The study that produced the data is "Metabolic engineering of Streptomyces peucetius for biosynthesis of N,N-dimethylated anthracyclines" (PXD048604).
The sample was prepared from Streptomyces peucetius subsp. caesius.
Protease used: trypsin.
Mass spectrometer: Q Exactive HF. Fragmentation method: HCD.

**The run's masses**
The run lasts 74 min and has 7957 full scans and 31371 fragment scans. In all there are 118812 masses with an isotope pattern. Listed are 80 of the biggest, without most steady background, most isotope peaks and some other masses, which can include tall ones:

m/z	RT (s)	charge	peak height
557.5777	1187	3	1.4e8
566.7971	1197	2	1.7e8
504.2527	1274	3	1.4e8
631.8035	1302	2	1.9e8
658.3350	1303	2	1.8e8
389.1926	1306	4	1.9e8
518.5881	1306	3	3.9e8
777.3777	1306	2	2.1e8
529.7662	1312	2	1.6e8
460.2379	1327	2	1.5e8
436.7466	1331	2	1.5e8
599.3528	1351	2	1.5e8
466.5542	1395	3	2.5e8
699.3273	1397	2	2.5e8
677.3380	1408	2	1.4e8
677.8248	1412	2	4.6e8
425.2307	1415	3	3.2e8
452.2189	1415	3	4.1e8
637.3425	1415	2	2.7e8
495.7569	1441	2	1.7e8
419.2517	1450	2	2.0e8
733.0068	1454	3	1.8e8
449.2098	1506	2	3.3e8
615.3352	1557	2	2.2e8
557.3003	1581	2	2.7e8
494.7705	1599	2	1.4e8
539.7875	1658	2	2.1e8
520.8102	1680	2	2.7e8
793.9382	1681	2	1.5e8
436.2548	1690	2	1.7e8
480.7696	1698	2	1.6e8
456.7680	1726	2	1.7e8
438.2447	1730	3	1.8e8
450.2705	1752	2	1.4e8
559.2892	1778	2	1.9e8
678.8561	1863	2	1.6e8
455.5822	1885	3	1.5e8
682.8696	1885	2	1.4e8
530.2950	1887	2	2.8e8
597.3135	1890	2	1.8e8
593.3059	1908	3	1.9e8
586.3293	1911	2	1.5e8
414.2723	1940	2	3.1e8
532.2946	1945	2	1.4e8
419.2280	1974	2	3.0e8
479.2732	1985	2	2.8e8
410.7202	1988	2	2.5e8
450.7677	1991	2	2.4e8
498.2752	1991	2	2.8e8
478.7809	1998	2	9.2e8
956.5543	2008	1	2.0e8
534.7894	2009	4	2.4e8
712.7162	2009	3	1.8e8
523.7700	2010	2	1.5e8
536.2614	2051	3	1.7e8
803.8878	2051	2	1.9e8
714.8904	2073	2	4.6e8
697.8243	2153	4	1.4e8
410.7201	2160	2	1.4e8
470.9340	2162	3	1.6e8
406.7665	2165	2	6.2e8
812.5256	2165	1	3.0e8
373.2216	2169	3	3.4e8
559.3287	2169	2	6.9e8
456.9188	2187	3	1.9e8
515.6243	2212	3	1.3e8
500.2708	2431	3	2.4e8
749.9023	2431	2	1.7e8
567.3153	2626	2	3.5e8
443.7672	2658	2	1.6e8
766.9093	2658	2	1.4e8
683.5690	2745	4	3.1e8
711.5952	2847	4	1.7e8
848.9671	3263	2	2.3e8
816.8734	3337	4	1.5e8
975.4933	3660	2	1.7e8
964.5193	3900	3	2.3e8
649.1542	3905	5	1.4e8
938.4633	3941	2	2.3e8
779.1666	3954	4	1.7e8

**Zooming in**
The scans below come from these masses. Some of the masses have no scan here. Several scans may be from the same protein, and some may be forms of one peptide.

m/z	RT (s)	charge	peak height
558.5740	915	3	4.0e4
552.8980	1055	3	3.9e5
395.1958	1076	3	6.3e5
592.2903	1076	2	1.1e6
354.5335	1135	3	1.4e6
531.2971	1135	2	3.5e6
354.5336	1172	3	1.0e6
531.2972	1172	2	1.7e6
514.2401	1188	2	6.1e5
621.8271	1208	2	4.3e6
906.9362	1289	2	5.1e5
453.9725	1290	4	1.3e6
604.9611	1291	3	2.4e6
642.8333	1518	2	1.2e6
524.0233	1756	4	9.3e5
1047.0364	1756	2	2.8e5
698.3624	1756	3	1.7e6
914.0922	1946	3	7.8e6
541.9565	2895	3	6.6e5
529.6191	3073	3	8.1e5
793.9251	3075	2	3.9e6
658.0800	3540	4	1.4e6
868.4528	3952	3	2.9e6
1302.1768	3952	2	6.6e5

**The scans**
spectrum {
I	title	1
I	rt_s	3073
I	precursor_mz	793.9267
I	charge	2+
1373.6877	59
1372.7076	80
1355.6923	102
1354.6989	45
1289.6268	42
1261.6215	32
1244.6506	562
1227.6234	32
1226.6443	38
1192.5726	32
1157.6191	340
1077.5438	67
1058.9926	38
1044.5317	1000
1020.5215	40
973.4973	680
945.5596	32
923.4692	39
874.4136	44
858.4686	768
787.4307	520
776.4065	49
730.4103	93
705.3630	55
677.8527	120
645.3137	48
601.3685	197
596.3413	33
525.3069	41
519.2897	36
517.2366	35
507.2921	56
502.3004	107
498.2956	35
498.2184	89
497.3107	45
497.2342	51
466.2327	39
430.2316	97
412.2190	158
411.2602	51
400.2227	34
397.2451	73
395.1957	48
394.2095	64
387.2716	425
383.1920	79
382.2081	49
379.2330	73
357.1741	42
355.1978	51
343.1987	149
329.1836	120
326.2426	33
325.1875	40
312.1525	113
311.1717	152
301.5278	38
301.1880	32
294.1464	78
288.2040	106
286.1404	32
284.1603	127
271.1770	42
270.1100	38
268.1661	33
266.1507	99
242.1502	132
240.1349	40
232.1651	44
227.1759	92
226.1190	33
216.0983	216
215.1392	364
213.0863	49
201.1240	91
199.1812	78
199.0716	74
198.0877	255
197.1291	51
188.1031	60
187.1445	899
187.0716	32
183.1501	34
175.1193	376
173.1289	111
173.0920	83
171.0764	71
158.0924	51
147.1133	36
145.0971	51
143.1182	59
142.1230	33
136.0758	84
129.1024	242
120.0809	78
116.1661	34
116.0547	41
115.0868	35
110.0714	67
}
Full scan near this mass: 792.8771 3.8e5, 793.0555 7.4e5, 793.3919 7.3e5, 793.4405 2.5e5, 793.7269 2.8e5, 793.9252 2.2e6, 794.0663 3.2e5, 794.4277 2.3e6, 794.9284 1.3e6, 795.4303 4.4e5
Peptide call: TLQSLADAGEVDVLR
Confidence: almost certain
Source protein: Transcriptional repressor (OGH68_11380, A0ABY6I4X4)
Fragment annotation: y1-NH3 at 158.0924; int SL-CO at 173.1289; y1 at 175.1193; int AD at 187.0716; a2 at 187.1445; int QS-CO at 188.1031; b2-H2O at 197.1291; int QS-H2O at 198.0877; int SL at 201.1240; b2 at 215.1392; int QS at 216.0983; int LQ at 242.1502; y2-NH3 at 271.1770; int GEV at 286.1404; y2 at 288.2040; int LQS-H2O at 311.1717; b3-H2O at 325.1875; int LQS at 329.1836; b3 at 343.1987; y3 at 387.2716; int QSLA at 400.2227; b4-H2O at 412.2190; b4 at 430.2316; y4 at 502.3004; b5-H2O at 525.3069; b6-H2O at 596.3413; y5 at 601.3685; y13-H2O++ at 677.8527; y6 at 730.4103; y7 at 787.4307; y8 at 858.4686; y9 at 973.4973; y10 at 1044.5317; y11 at 1157.6191; y12-H2O at 1226.6443; y12-NH3 at 1227.6234; y12 at 1244.6506; y13-H2O at 1354.6989; y13-NH3 at 1355.6923; y13 at 1372.7076

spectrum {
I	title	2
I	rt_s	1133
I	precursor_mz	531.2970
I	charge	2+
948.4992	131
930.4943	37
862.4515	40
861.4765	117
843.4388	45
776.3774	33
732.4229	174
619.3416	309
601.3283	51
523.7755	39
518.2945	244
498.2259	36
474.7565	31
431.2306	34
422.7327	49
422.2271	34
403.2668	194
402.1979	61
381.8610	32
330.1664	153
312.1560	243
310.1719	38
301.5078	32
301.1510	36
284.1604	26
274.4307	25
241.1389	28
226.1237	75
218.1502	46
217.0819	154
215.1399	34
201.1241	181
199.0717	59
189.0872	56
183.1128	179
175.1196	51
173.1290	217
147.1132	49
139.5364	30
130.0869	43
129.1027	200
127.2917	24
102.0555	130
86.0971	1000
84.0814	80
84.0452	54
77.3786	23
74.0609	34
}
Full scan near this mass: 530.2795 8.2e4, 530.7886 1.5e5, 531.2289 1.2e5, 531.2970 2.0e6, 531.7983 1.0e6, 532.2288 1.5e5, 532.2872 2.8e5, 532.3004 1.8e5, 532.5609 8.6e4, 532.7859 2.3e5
Peptide call: ISELTN[Deamidated]GKAK
Confidence: almost certain
Fragment annotation: imm. T at 74.0609; imm. E-H2O at 84.0452; imm. K-NH3 at 84.0814; imm. L/I at 86.0971; imm. E at 102.0555; y1-H2O at 129.1027; y1-NH3 at 130.0869; y1 at 147.1132; a2 at 173.1290; b2-H2O at 183.1128; int SE-CO at 189.0872; int SE-H2O at 199.0717; b2 at 201.1241; int LT at 215.1399; int SE at 217.0819; y2 at 218.1502; int N[Deamidated]GK at 301.1510; y6++ at 310.1719; b3-H2O at 312.1560; b3 at 330.1664; int TN[Deamidated]GK at 402.1979; y4 at 403.2668; y9++ at 474.7565; y5 at 518.2945; y6-H2O at 601.3283; y6 at 619.3416; y7 at 732.4229; y8 at 861.4765; y9-H2O at 930.4943; y9 at 948.4992

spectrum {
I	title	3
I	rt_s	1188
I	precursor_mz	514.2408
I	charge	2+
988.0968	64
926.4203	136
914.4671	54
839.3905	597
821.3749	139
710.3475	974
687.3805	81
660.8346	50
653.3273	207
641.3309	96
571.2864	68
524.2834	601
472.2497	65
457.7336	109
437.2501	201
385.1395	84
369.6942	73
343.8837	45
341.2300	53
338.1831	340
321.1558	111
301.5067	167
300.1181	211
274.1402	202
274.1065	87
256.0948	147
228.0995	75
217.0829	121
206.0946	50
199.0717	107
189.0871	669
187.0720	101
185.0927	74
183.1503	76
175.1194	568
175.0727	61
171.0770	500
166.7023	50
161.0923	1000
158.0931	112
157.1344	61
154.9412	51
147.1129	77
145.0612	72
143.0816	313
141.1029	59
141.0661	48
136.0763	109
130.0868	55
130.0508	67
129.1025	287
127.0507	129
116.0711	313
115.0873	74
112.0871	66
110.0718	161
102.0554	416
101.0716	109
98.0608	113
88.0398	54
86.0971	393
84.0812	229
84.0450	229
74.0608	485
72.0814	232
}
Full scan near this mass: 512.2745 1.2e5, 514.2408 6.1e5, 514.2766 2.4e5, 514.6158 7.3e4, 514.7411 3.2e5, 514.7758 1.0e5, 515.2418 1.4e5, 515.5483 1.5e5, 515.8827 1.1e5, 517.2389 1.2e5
Peptide call: TSEGESVYR
Confidence: almost certain
Source protein: Transcriptional repressor (OGH68_11380, A0ABY6I4X4)
Fragment annotation: imm. V at 72.0814; a1 at 74.0608; imm. E-H2O at 84.0450; imm. E at 102.0554; imm. R-NH3 at 112.0871; imm. Y at 136.0763; y1-NH3 at 158.0931; a2 at 161.0923; b2-H2O at 171.0770; y1 at 175.1194; int EG at 187.0720; b2 at 189.0871; int SE-H2O at 199.0717; int SE at 217.0829; b3-H2O at 300.1181; y2-NH3 at 321.1558; y2 at 338.1831; y3 at 437.2501; y4 at 524.2834; y5 at 653.3273; y6 at 710.3475; y7-H2O at 821.3749; y7 at 839.3905; y8 at 926.4203

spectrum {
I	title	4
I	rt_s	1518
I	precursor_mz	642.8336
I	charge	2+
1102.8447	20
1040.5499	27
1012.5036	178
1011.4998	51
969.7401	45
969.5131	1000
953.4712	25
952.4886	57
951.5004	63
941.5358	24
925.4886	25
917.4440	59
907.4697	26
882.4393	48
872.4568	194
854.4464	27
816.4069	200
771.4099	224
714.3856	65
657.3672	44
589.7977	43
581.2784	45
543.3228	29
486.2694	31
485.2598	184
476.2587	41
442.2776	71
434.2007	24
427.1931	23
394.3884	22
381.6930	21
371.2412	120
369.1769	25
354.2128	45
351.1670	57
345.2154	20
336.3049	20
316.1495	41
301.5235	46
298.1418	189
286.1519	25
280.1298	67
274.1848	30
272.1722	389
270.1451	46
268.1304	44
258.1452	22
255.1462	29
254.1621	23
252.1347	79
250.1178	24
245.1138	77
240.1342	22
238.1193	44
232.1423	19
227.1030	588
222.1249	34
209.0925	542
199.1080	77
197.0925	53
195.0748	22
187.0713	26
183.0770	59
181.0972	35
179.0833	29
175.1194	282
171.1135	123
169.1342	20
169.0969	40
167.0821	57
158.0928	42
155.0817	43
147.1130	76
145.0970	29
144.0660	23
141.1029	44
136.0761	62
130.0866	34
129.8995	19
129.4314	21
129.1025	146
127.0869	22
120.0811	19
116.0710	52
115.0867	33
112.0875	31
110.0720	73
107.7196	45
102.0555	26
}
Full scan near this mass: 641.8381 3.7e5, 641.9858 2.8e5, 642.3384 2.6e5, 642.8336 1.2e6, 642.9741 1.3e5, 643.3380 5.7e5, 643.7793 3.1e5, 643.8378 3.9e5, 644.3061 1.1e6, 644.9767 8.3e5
Peptide call: [Acetyl]-TTAPTGGNTAPVR
Confidence: almost certain
Source protein: Transcriptional repressor (OGH68_11380, A0ABY6I4X4)
Fragment annotation: imm. R-NH3 at 112.0875; a1 at 116.0710; int AP-CO at 141.1029; b1 at 144.0660; y1-NH3 at 158.0928; int AP at 169.0969; int PT-CO at 171.1135; y1 at 175.1194; int PT-H2O at 181.0972; int PT at 199.1080; b2-H2O at 227.1030; b2 at 245.1138; int TAP-H2O at 252.1347; int TAP at 270.1451; y2 at 274.1848; b3-H2O at 298.1418; b3 at 316.1495; y3-NH3 at 354.2128; y3 at 371.2412; int PTGGN at 427.1931; y4 at 442.2776; y10-H2O++ at 476.2587; y10++ at 485.2598; y5 at 543.3228; y6 at 657.3672; y7 at 714.3856; y8 at 771.4099; y9-H2O at 854.4464; y9 at 872.4568; y10-H2O at 951.5004; y10-NH3 at 952.4886; y10 at 969.5131; y11 at 1040.5499

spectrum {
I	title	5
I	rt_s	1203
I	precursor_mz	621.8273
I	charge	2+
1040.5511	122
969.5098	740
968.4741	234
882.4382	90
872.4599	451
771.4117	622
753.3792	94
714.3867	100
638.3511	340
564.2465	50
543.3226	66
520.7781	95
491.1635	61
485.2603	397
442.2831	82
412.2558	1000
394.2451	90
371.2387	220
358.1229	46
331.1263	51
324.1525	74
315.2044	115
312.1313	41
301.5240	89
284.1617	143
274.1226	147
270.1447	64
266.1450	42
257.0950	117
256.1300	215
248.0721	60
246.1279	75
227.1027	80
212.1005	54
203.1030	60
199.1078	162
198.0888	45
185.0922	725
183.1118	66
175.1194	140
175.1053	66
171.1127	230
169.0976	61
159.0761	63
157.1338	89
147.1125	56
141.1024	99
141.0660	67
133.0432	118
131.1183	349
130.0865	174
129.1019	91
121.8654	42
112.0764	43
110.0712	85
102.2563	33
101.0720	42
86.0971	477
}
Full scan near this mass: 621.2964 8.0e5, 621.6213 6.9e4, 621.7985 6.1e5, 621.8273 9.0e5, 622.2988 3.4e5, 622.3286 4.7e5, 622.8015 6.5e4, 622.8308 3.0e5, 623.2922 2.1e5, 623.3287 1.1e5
Against scan 4, this peptide measures about 42.01 Da lighter. The peaks in common include scan 4's y3, y5, y7, y8, y9, y10, y10++ and y11. Moved by the same mass: that scan's b2 to 203.1030.
Peptide call: TTAPTGGNTAPVR
Confidence: almost certain
Source protein: Transcriptional repressor (OGH68_11380, A0ABY6I4X4)
Fragment annotation: int TG-H2O at 141.0660; int AP-CO at 141.1024; int TG at 159.0761; int AP at 169.0976; int PT-CO at 171.1127; a2 at 175.1053; y1 at 175.1194; b2-H2O at 185.0922; int PT at 199.1078; b2 at 203.1030; b3-H2O at 256.1300; int TAP at 270.1447; y3 at 371.2387; y10++ at 485.2603; y11++ at 520.7781; y5 at 543.3226; y7 at 714.3867; y8 at 771.4117; y9 at 872.4599; y10 at 969.5098; y11 at 1040.5511
Apparently also in the isolation window: IC[Carbamidomethyl]SQDPEPPAK [z=2] - y1 at 147.1125; b2 at 274.1226; y3 at 315.2044; y4 at 412.2558; y6 at 638.3511; y7 at 753.3792; y9 at 968.4741

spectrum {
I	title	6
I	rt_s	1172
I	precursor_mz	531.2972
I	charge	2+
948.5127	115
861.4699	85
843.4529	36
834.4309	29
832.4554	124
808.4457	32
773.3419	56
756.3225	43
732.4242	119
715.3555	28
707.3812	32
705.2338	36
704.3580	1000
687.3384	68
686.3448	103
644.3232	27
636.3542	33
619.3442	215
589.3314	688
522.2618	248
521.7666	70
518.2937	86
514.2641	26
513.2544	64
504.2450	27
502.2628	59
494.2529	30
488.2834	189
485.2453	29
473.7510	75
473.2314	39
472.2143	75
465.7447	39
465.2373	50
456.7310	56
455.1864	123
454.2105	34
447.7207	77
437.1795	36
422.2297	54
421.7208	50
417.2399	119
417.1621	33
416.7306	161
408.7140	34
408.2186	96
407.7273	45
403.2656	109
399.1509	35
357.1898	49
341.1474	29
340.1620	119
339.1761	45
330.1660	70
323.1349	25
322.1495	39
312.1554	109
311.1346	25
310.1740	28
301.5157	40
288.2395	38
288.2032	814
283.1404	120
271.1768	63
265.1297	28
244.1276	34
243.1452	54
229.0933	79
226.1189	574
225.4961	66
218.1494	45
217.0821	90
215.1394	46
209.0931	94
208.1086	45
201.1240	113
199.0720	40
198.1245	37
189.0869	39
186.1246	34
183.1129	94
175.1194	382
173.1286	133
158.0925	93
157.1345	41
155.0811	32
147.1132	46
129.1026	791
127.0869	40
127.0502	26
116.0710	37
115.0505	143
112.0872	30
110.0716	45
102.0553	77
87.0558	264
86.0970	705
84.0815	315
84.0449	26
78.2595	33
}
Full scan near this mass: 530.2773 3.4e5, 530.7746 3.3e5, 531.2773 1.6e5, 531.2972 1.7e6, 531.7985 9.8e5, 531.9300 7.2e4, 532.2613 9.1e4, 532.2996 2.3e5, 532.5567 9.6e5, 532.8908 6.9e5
The same precursor as scan 2. The peaks in common include that scan's y2, y4, y5, y6, y6++, y7, y8 and y9.
Peptide call: ISELTN[Deamidated]GKAK
Confidence: highly likely
Fragment annotation: imm. E-H2O at 84.0449; imm. K-NH3 at 84.0815; imm. L/I at 86.0970; imm. E at 102.0553; y1-H2O at 129.1026; y1 at 147.1132; a2 at 173.1286; b2-H2O at 183.1129; b2 at 201.1240; y2 at 218.1494; y6++ at 310.1740; b3-H2O at 312.1554; b3 at 330.1660; y4 at 403.2656; y8-H2O++ at 422.2297; y9-H2O++ at 465.7447; y5 at 518.2937; y6 at 619.3442; y7 at 732.4242; y8-H2O at 843.4529; y8 at 861.4699; y9 at 948.5127

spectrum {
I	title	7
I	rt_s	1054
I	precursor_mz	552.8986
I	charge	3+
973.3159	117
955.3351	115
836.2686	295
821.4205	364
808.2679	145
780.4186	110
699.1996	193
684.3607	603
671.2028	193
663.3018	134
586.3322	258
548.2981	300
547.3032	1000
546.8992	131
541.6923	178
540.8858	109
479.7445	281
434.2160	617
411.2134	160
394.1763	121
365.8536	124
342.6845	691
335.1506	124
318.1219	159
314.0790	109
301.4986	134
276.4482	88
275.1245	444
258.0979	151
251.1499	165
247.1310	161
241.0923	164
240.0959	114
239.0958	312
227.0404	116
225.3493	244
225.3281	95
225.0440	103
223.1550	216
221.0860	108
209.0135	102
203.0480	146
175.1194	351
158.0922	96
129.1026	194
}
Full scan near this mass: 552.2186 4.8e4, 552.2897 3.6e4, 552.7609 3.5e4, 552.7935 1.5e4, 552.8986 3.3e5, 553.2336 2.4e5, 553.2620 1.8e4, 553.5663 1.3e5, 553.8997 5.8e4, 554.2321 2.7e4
Peptide call: C[Pyro-carbamidomethyl]STDDHHHHLVC[Carbamidomethyl]R
Confidence: more likely than not
Source protein: Transcriptional repressor (OGH68_11380, A0ABY6I4X4), if the peptide is right
Fragment annotation: y1-NH3 at 158.0922; y1 at 175.1194; a2 at 203.0480; int HL-CO at 223.1550; int HH-CO at 247.1310; int HL at 251.1499; int HH at 275.1245; b3-H2O at 314.0790; y2-NH3 at 318.1219; y2 at 335.1506; y5++ at 342.6845; y6++ at 411.2134; y3 at 434.2160; y7++ at 479.7445; p-H2O+++ at 546.8992; y4 at 547.3032; y10++ at 663.3018; y5 at 684.3607; b6 at 699.1996; a7 at 808.2679; y6 at 821.4205; b7 at 836.2686; b8 at 973.3159

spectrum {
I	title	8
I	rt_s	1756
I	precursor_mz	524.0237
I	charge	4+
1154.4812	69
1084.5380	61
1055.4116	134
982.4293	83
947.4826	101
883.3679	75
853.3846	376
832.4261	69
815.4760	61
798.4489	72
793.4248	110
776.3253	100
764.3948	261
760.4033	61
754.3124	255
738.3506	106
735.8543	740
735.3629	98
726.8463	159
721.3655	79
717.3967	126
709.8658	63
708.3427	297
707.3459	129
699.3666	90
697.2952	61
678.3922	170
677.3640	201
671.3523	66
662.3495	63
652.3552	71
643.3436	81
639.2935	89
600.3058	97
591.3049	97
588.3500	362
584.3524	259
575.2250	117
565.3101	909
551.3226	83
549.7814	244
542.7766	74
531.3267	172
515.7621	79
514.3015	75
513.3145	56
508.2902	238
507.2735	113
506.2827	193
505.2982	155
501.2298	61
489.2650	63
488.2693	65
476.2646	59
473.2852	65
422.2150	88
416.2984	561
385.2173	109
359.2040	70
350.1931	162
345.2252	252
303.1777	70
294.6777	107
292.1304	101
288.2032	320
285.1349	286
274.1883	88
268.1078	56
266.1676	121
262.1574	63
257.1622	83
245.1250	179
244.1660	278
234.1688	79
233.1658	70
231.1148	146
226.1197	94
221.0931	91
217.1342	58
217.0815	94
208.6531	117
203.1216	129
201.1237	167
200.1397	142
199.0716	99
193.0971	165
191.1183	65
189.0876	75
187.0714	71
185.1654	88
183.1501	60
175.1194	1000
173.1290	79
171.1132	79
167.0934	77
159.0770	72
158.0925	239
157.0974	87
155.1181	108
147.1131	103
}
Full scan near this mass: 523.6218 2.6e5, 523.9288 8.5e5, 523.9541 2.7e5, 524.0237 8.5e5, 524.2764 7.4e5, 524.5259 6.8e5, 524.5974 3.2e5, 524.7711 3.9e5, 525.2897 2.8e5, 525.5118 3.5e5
Peptide call: LRDAKPAGSSDTTDLGYAVR
Confidence: almost certain
Source protein: TldD/PmbA family protein (OGH68_07895, A0ABY6I3C1)
Fragment annotation: y1-NH3 at 158.0925; y1 at 175.1194; int PAG at 226.1197; y2-NH3 at 257.1622; y2 at 274.1883; int GYA at 292.1304; y3 at 345.2252; b3 at 385.2173; y4 at 508.2902; b11++ at 549.7814; y5 at 565.3101; b5 at 584.3524; b12-H2O++ at 591.3049; b12++ at 600.3058; y6 at 678.3922; b14++ at 708.3427; y7 at 793.4248

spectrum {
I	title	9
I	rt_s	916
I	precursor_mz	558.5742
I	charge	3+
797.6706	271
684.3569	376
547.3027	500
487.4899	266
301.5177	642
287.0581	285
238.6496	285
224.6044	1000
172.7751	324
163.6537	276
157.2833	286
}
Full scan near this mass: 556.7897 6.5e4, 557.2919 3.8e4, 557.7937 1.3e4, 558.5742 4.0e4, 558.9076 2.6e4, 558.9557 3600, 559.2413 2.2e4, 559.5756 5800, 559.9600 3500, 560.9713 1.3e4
Peptide call: C[Carbamidomethyl]STDDHHHHLVC[Carbamidomethyl]R
Confidence: about even
Source protein: Transcriptional repressor (OGH68_11380, A0ABY6I4X4), if the peptide is right
Fragment annotation: y4 at 547.3027; y5 at 684.3569

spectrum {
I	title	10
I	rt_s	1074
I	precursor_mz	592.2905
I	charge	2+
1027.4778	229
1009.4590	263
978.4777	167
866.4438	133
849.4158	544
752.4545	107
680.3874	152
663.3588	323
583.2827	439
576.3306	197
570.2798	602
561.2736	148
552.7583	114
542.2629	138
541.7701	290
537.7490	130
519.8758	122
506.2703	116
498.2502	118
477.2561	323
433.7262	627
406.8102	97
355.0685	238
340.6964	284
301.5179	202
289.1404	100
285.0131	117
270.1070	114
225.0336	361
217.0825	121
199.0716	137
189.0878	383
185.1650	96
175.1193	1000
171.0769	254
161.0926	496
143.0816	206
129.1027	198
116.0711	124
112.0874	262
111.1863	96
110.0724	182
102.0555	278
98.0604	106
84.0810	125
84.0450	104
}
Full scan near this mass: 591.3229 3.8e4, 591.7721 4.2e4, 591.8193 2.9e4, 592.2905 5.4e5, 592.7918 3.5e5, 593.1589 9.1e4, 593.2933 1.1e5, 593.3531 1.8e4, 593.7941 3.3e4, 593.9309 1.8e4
Compared with scan 3, the neutral mass is about 156.10 Da heavier. The peaks in common include that scan's b2 and y1. Moved by the same mass: scan 3's y4 to 680.3874 (y5 here), y6 to 866.4438 (y7 here).
Peptide call: TSEGESVYRR
Confidence: almost certain
Source protein: Transcriptional repressor (OGH68_11380, A0ABY6I4X4)
Fragment annotation: imm. E-H2O at 84.0450; imm. E at 102.0555; imm. R-NH3 at 112.0874; a2 at 161.0926; b2-H2O at 171.0769; y1 at 175.1193; b2 at 189.0878; int SE-H2O at 199.0716; int SE at 217.0825; y5++ at 340.6964; y7++ at 433.7262; y3-NH3 at 477.2561; y8++ at 498.2502; int SVYR at 506.2703; y9++ at 541.7701; y4-NH3 at 576.3306; p-H2O++ at 583.2827; y5-NH3 at 663.3588; y5 at 680.3874; y7-NH3 at 849.4158; y7 at 866.4438; y8-NH3 at 978.4777; b9 at 1009.4590

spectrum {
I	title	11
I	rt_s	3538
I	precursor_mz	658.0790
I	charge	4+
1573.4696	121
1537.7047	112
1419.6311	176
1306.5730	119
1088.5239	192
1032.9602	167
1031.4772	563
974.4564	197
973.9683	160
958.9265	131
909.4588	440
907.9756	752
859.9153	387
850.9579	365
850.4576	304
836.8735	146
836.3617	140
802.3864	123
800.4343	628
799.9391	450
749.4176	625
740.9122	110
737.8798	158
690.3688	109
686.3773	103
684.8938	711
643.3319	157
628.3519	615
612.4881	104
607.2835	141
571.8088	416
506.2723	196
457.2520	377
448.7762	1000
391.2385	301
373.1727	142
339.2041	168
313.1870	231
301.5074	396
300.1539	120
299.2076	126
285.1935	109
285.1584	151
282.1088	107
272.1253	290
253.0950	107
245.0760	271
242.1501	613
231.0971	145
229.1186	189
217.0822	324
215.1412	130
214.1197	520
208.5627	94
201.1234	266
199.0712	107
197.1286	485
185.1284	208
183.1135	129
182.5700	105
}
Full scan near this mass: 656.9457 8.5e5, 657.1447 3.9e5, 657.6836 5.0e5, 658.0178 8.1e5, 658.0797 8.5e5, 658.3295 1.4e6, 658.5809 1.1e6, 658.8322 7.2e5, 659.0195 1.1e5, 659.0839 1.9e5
Peptide call: AAVAAALDEVDEFRSAQELHDMLK
Confidence: highly likely
Source protein: Transcriptional repressor (OGH68_11380, A0ABY6I4X4)
Fragment annotation: int AAA at 214.1197; b3 at 242.1501; a4 at 285.1935; int ALD at 300.1539; b4 at 313.1870; y3 at 391.2385; y4 at 506.2723; y5 at 643.3319; y12++ at 737.8798; y13++ at 802.3864; y14++ at 859.9153; y15++ at 909.4588; y16++ at 973.9683; y17++ at 1031.4772

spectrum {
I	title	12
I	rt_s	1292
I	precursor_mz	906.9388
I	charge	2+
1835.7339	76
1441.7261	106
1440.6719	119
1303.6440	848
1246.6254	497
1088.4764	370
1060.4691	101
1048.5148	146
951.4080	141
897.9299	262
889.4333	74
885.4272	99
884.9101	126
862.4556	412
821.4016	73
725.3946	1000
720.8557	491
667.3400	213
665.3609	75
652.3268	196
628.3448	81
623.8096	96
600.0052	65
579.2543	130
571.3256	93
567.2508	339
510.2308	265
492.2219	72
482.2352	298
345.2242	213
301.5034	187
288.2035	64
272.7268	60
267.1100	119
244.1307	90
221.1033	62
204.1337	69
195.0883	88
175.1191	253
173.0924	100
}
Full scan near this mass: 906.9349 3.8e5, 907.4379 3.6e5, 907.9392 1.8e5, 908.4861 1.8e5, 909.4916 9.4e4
Peptide call: TAAEHGPTGEHPGPEGIR
Confidence: almost certain
Fragment annotation: b2 at 173.0924; y1 at 175.1191; int HG at 195.0883; b3 at 244.1307; int EH at 267.1100; y2 at 288.2035; y3 at 345.2242; a5 at 482.2352; b5-H2O at 492.2219; b5 at 510.2308; b6 at 567.2508; y5 at 571.3256; y12++ at 623.8096; y6 at 628.3448; y13++ at 652.3268; y14++ at 720.8557; y7 at 725.3946; y8 at 862.4556; p-H2O++ at 897.9299; b10 at 951.4080; y10 at 1048.5148; b11 at 1088.4764; y12 at 1246.6254; y13 at 1303.6440; y14 at 1440.6719

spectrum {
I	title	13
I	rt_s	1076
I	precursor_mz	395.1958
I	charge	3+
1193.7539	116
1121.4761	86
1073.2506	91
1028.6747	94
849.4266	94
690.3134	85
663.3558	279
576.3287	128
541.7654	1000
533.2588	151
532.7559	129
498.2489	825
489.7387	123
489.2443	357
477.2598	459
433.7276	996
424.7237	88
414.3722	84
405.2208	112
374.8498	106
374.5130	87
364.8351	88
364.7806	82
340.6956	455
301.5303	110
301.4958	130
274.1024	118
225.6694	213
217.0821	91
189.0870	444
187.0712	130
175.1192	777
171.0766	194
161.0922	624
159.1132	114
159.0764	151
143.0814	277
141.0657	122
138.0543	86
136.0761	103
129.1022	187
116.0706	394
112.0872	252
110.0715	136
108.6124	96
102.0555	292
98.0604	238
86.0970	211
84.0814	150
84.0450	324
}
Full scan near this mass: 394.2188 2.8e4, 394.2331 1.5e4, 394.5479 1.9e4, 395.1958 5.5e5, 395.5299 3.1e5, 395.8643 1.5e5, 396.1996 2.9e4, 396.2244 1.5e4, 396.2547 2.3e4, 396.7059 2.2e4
Same neutral mass as scan 10, at another charge and at about the same time. Recurring here: that scan's b2, y1, y5++, y7++, y8++ and y9++.
Peptide call: TSEGESVYRR
Confidence: almost certain
Source protein: Transcriptional repressor (OGH68_11380, A0ABY6I4X4)
Fragment annotation: imm. E-H2O at 84.0450; imm. E at 102.0555; imm. R-NH3 at 112.0872; imm. Y at 136.0761; int EG-CO at 159.0764; a2 at 161.0922; b2-H2O at 171.0766; y1 at 175.1192; int EG at 187.0712; b2 at 189.0870; int SE at 217.0821; int SEG at 274.1024; y5++ at 340.6956; y6++ at 405.2208; y7-H2O++ at 424.7237; y7++ at 433.7276; y3-NH3 at 477.2598; y8-H2O++ at 489.2443; y8-NH3++ at 489.7387; y8++ at 498.2489; y9-H2O++ at 532.7559; y9-H2O++ isotope at 533.2588; y9++ at 541.7654; y4-NH3 at 576.3287; y5-NH3 at 663.3558; y7-NH3 at 849.4266

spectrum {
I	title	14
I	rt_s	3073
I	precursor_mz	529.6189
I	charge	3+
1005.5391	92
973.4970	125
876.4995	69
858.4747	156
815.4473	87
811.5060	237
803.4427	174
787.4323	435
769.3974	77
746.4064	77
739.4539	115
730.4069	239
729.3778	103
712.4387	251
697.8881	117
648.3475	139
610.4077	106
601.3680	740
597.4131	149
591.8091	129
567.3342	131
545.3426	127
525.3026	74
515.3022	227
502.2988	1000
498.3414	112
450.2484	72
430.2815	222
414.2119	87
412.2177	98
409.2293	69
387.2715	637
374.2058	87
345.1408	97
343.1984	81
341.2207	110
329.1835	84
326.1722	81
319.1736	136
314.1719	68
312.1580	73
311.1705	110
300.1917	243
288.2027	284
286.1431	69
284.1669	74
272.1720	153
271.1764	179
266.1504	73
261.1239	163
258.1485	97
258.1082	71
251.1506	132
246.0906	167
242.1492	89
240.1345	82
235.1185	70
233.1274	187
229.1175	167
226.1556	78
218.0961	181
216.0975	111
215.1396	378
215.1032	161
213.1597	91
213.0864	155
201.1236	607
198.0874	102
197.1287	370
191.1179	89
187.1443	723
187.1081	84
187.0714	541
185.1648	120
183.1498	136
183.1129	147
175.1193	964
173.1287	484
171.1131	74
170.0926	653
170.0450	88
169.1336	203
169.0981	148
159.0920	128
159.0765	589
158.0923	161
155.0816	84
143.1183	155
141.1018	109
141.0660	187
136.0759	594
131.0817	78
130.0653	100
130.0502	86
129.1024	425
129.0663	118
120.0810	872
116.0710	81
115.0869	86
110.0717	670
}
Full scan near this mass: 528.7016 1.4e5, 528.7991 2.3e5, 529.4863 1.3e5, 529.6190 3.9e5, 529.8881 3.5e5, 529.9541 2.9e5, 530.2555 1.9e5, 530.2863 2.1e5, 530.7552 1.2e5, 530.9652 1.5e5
Same neutral mass as scan 1, in a different charge state and at about the same time. Shared peaks include scan 1's y2, y3, y4, y5, y6, y7, y8 and y9.
Peptide call: TLQSLADAGEVDVLR
Confidence: almost certain
Source protein: Transcriptional repressor (OGH68_11380, A0ABY6I4X4)
Fragment annotation: y1-NH3 at 158.0923; y1 at 175.1193; a2 at 187.1443; b2-H2O at 197.1287; b2 at 215.1396; int ADA at 258.1082; y2-NH3 at 271.1764; y2 at 288.2027; int LQS-H2O at 311.1705; int VDV at 314.1719; b3-NH3 at 326.1722; int LQS at 329.1835; b3 at 343.1984; y3 at 387.2715; b4-H2O at 412.2177; y4 at 502.2988; b5-H2O at 525.3026; y5 at 601.3680; b7 at 729.3778; y6 at 730.4069; y7 at 787.4323; y8 at 858.4747; y9 at 973.4970

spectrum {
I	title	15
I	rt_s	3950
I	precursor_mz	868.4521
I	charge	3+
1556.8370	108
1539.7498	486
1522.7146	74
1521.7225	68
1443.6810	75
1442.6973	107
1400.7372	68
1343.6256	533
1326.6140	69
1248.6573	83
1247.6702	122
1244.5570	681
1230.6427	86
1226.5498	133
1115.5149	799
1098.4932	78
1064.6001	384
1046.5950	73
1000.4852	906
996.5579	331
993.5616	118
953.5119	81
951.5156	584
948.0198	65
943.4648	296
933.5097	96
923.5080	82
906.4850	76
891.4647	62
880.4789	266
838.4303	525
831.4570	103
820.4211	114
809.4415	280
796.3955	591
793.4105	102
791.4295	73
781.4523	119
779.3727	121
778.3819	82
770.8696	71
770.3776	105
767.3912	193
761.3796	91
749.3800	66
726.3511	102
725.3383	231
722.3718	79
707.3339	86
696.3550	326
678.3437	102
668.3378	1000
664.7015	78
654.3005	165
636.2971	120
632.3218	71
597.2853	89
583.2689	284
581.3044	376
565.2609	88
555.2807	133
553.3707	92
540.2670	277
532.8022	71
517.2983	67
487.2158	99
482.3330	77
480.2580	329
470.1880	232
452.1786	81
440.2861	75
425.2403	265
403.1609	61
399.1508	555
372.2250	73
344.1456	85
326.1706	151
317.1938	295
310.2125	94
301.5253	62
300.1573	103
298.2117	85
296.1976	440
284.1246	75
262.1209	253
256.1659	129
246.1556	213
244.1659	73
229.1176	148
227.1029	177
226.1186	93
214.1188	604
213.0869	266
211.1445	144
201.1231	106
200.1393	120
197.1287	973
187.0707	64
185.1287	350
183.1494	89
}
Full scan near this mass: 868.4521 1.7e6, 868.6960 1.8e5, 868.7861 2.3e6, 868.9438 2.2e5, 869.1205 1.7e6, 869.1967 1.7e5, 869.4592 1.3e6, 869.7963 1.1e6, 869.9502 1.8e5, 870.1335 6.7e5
Peptide call: LAAPEGDALLLPVVEDGFQSTYAAR
Confidence: almost certain
Fragment annotation: int LP-CO at 183.1494; b2 at 185.1287; int EG at 187.0707; int PV at 197.1287; int VE-CO at 201.1231; int LP at 211.1445; int PE at 227.1029; int VE at 229.1176; y2 at 246.1556; b3 at 256.1659; int PEG at 284.1246; int PVV at 296.1976; int ALL at 298.2117; int DAL at 300.1573; int LPV at 310.2125; y3 at 317.1938; int VED at 344.1456; int PEGD at 399.1508; int PVVE at 425.2403; int PEGDA at 470.1880; y4 at 480.2580; int PVVED at 540.2670; y5 at 581.3044; int PEGDAL at 583.2689; int PVVEDG at 597.2853; b7-H2O at 636.2971; y6 at 668.3378; b8-H2O at 707.3339; y14++ at 770.3776; y7-H2O at 778.3819; y7-NH3 at 779.3727; y7 at 796.3955; b9-H2O at 820.4211; b9 at 838.4303; b10-H2O at 933.5097; y8 at 943.4648; b10 at 951.5156; y9 at 1000.4852; b11-H2O at 1046.5950; b11 at 1064.6001; y10-NH3 at 1098.4932; y10 at 1115.5149; y11-H2O at 1226.5498; y11 at 1244.5570; y12 at 1343.6256; y13 at 1442.6973; y14-H2O at 1521.7225; y14-NH3 at 1522.7146; y14 at 1539.7498

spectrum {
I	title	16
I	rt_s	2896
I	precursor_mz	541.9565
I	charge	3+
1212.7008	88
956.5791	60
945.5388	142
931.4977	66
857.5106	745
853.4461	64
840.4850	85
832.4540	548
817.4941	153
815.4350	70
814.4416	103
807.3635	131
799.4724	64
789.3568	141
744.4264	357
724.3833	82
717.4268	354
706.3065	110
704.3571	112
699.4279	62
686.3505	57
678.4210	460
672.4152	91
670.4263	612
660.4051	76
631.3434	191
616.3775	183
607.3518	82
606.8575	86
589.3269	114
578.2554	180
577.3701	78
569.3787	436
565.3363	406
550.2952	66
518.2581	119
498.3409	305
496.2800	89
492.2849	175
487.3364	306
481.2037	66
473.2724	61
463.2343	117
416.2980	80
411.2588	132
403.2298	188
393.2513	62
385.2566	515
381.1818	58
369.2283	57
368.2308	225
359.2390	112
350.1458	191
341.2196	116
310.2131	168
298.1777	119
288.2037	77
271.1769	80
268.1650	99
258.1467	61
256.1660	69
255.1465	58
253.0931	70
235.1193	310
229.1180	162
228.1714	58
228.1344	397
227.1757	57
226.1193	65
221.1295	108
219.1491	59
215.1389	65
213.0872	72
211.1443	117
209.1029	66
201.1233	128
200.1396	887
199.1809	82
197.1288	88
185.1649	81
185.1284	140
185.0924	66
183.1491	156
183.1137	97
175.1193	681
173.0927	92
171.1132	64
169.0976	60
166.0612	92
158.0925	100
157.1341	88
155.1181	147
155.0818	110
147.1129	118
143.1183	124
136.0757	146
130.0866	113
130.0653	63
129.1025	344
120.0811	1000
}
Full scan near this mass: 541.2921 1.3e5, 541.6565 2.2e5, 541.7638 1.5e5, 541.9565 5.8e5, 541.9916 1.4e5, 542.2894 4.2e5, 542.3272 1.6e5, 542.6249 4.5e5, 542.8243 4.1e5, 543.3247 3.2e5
Peptide call: PHDIDQTFTALPLR
Confidence: almost certain
Source protein: TldD/PmbA family protein (OGH68_07895, A0ABY6I3C1)
Fragment annotation: imm. F at 120.0811; y1-NH3 at 158.0925; y1 at 175.1193; b2 at 235.1193; y2-NH3 at 271.1769; y2 at 288.2037; b3 at 350.1458; y3-NH3 at 368.2308; y3 at 385.2566; b4 at 463.2343; int HDID at 481.2037; y4 at 498.3409; y5 at 569.3787; b5 at 578.2554; y6 at 670.4263; b7-H2O at 789.3568; b7 at 807.3635; y7 at 817.4941

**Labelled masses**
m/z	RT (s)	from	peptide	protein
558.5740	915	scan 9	C[Carbamidomethyl]STDDHHHHLVC[Carbamidomethyl]R (uncertain)	Transcriptional repressor (A0ABY6I4X4), if the peptide is right
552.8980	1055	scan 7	C[Pyro-carbamidomethyl]STDDHHHHLVC[Carbamidomethyl]R (uncertain)	Transcriptional repressor (A0ABY6I4X4), if the peptide is right
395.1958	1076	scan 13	TSEGESVYRR	Transcriptional repressor (A0ABY6I4X4)
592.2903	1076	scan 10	TSEGESVYRR	Transcriptional repressor (A0ABY6I4X4)
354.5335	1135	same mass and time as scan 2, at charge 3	ISELTN[Deamidated]GKAK	-
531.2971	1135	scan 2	ISELTN[Deamidated]GKAK	-
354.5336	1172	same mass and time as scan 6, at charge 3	ISELTN[Deamidated]GKAK	-
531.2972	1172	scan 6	ISELTN[Deamidated]GKAK	-
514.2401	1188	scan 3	TSEGESVYR	Transcriptional repressor (A0ABY6I4X4)
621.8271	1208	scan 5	TTAPTGGNTAPVR	Transcriptional repressor (A0ABY6I4X4)
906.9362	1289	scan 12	TAAEHGPTGEHPGPEGIR	-
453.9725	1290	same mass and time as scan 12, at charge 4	TAAEHGPTGEHPGPEGIR	-
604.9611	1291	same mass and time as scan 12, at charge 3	TAAEHGPTGEHPGPEGIR	-
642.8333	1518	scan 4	[Acetyl]-TTAPTGGNTAPVR	Transcriptional repressor (A0ABY6I4X4)
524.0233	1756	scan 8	LRDAKPAGSSDTTDLGYAVR	TldD/PmbA family protein (A0ABY6I3C1)
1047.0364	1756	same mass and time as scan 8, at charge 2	LRDAKPAGSSDTTDLGYAVR	TldD/PmbA family protein (A0ABY6I3C1)
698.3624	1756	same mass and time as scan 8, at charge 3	LRDAKPAGSSDTTDLGYAVR	TldD/PmbA family protein (A0ABY6I3C1)
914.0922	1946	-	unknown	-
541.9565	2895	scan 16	PHDIDQTFTALPLR	TldD/PmbA family protein (A0ABY6I3C1)
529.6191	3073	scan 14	TLQSLADAGEVDVLR	Transcriptional repressor (A0ABY6I4X4)
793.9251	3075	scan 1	TLQSLADAGEVDVLR	Transcriptional repressor (A0ABY6I4X4)
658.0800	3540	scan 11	AAVAAALDEVDEFRSAQELHDMLK	Transcriptional repressor (A0ABY6I4X4)
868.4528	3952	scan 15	LAAPEGDALLLPVVEDGFQSTYAAR	-
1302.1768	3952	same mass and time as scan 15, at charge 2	LAAPEGDALLLPVVEDGFQSTYAAR	-

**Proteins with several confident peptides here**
- Scans 1, 3, 4, 5, 10, 11, 13 and 14: 5 peptides of Transcriptional repressor (OGH68_11380, A0ABY6I4X4). These scans cover residues 2-14, 22-45 and 59-83 of its 143 residues. Scans 7 and 9 may belong here too.
- Scans 8 and 16: 2 peptides of TldD/PmbA family protein (OGH68_07895, A0ABY6I3C1). These scans cover residues 2-15 and 47-66 of its 507 residues.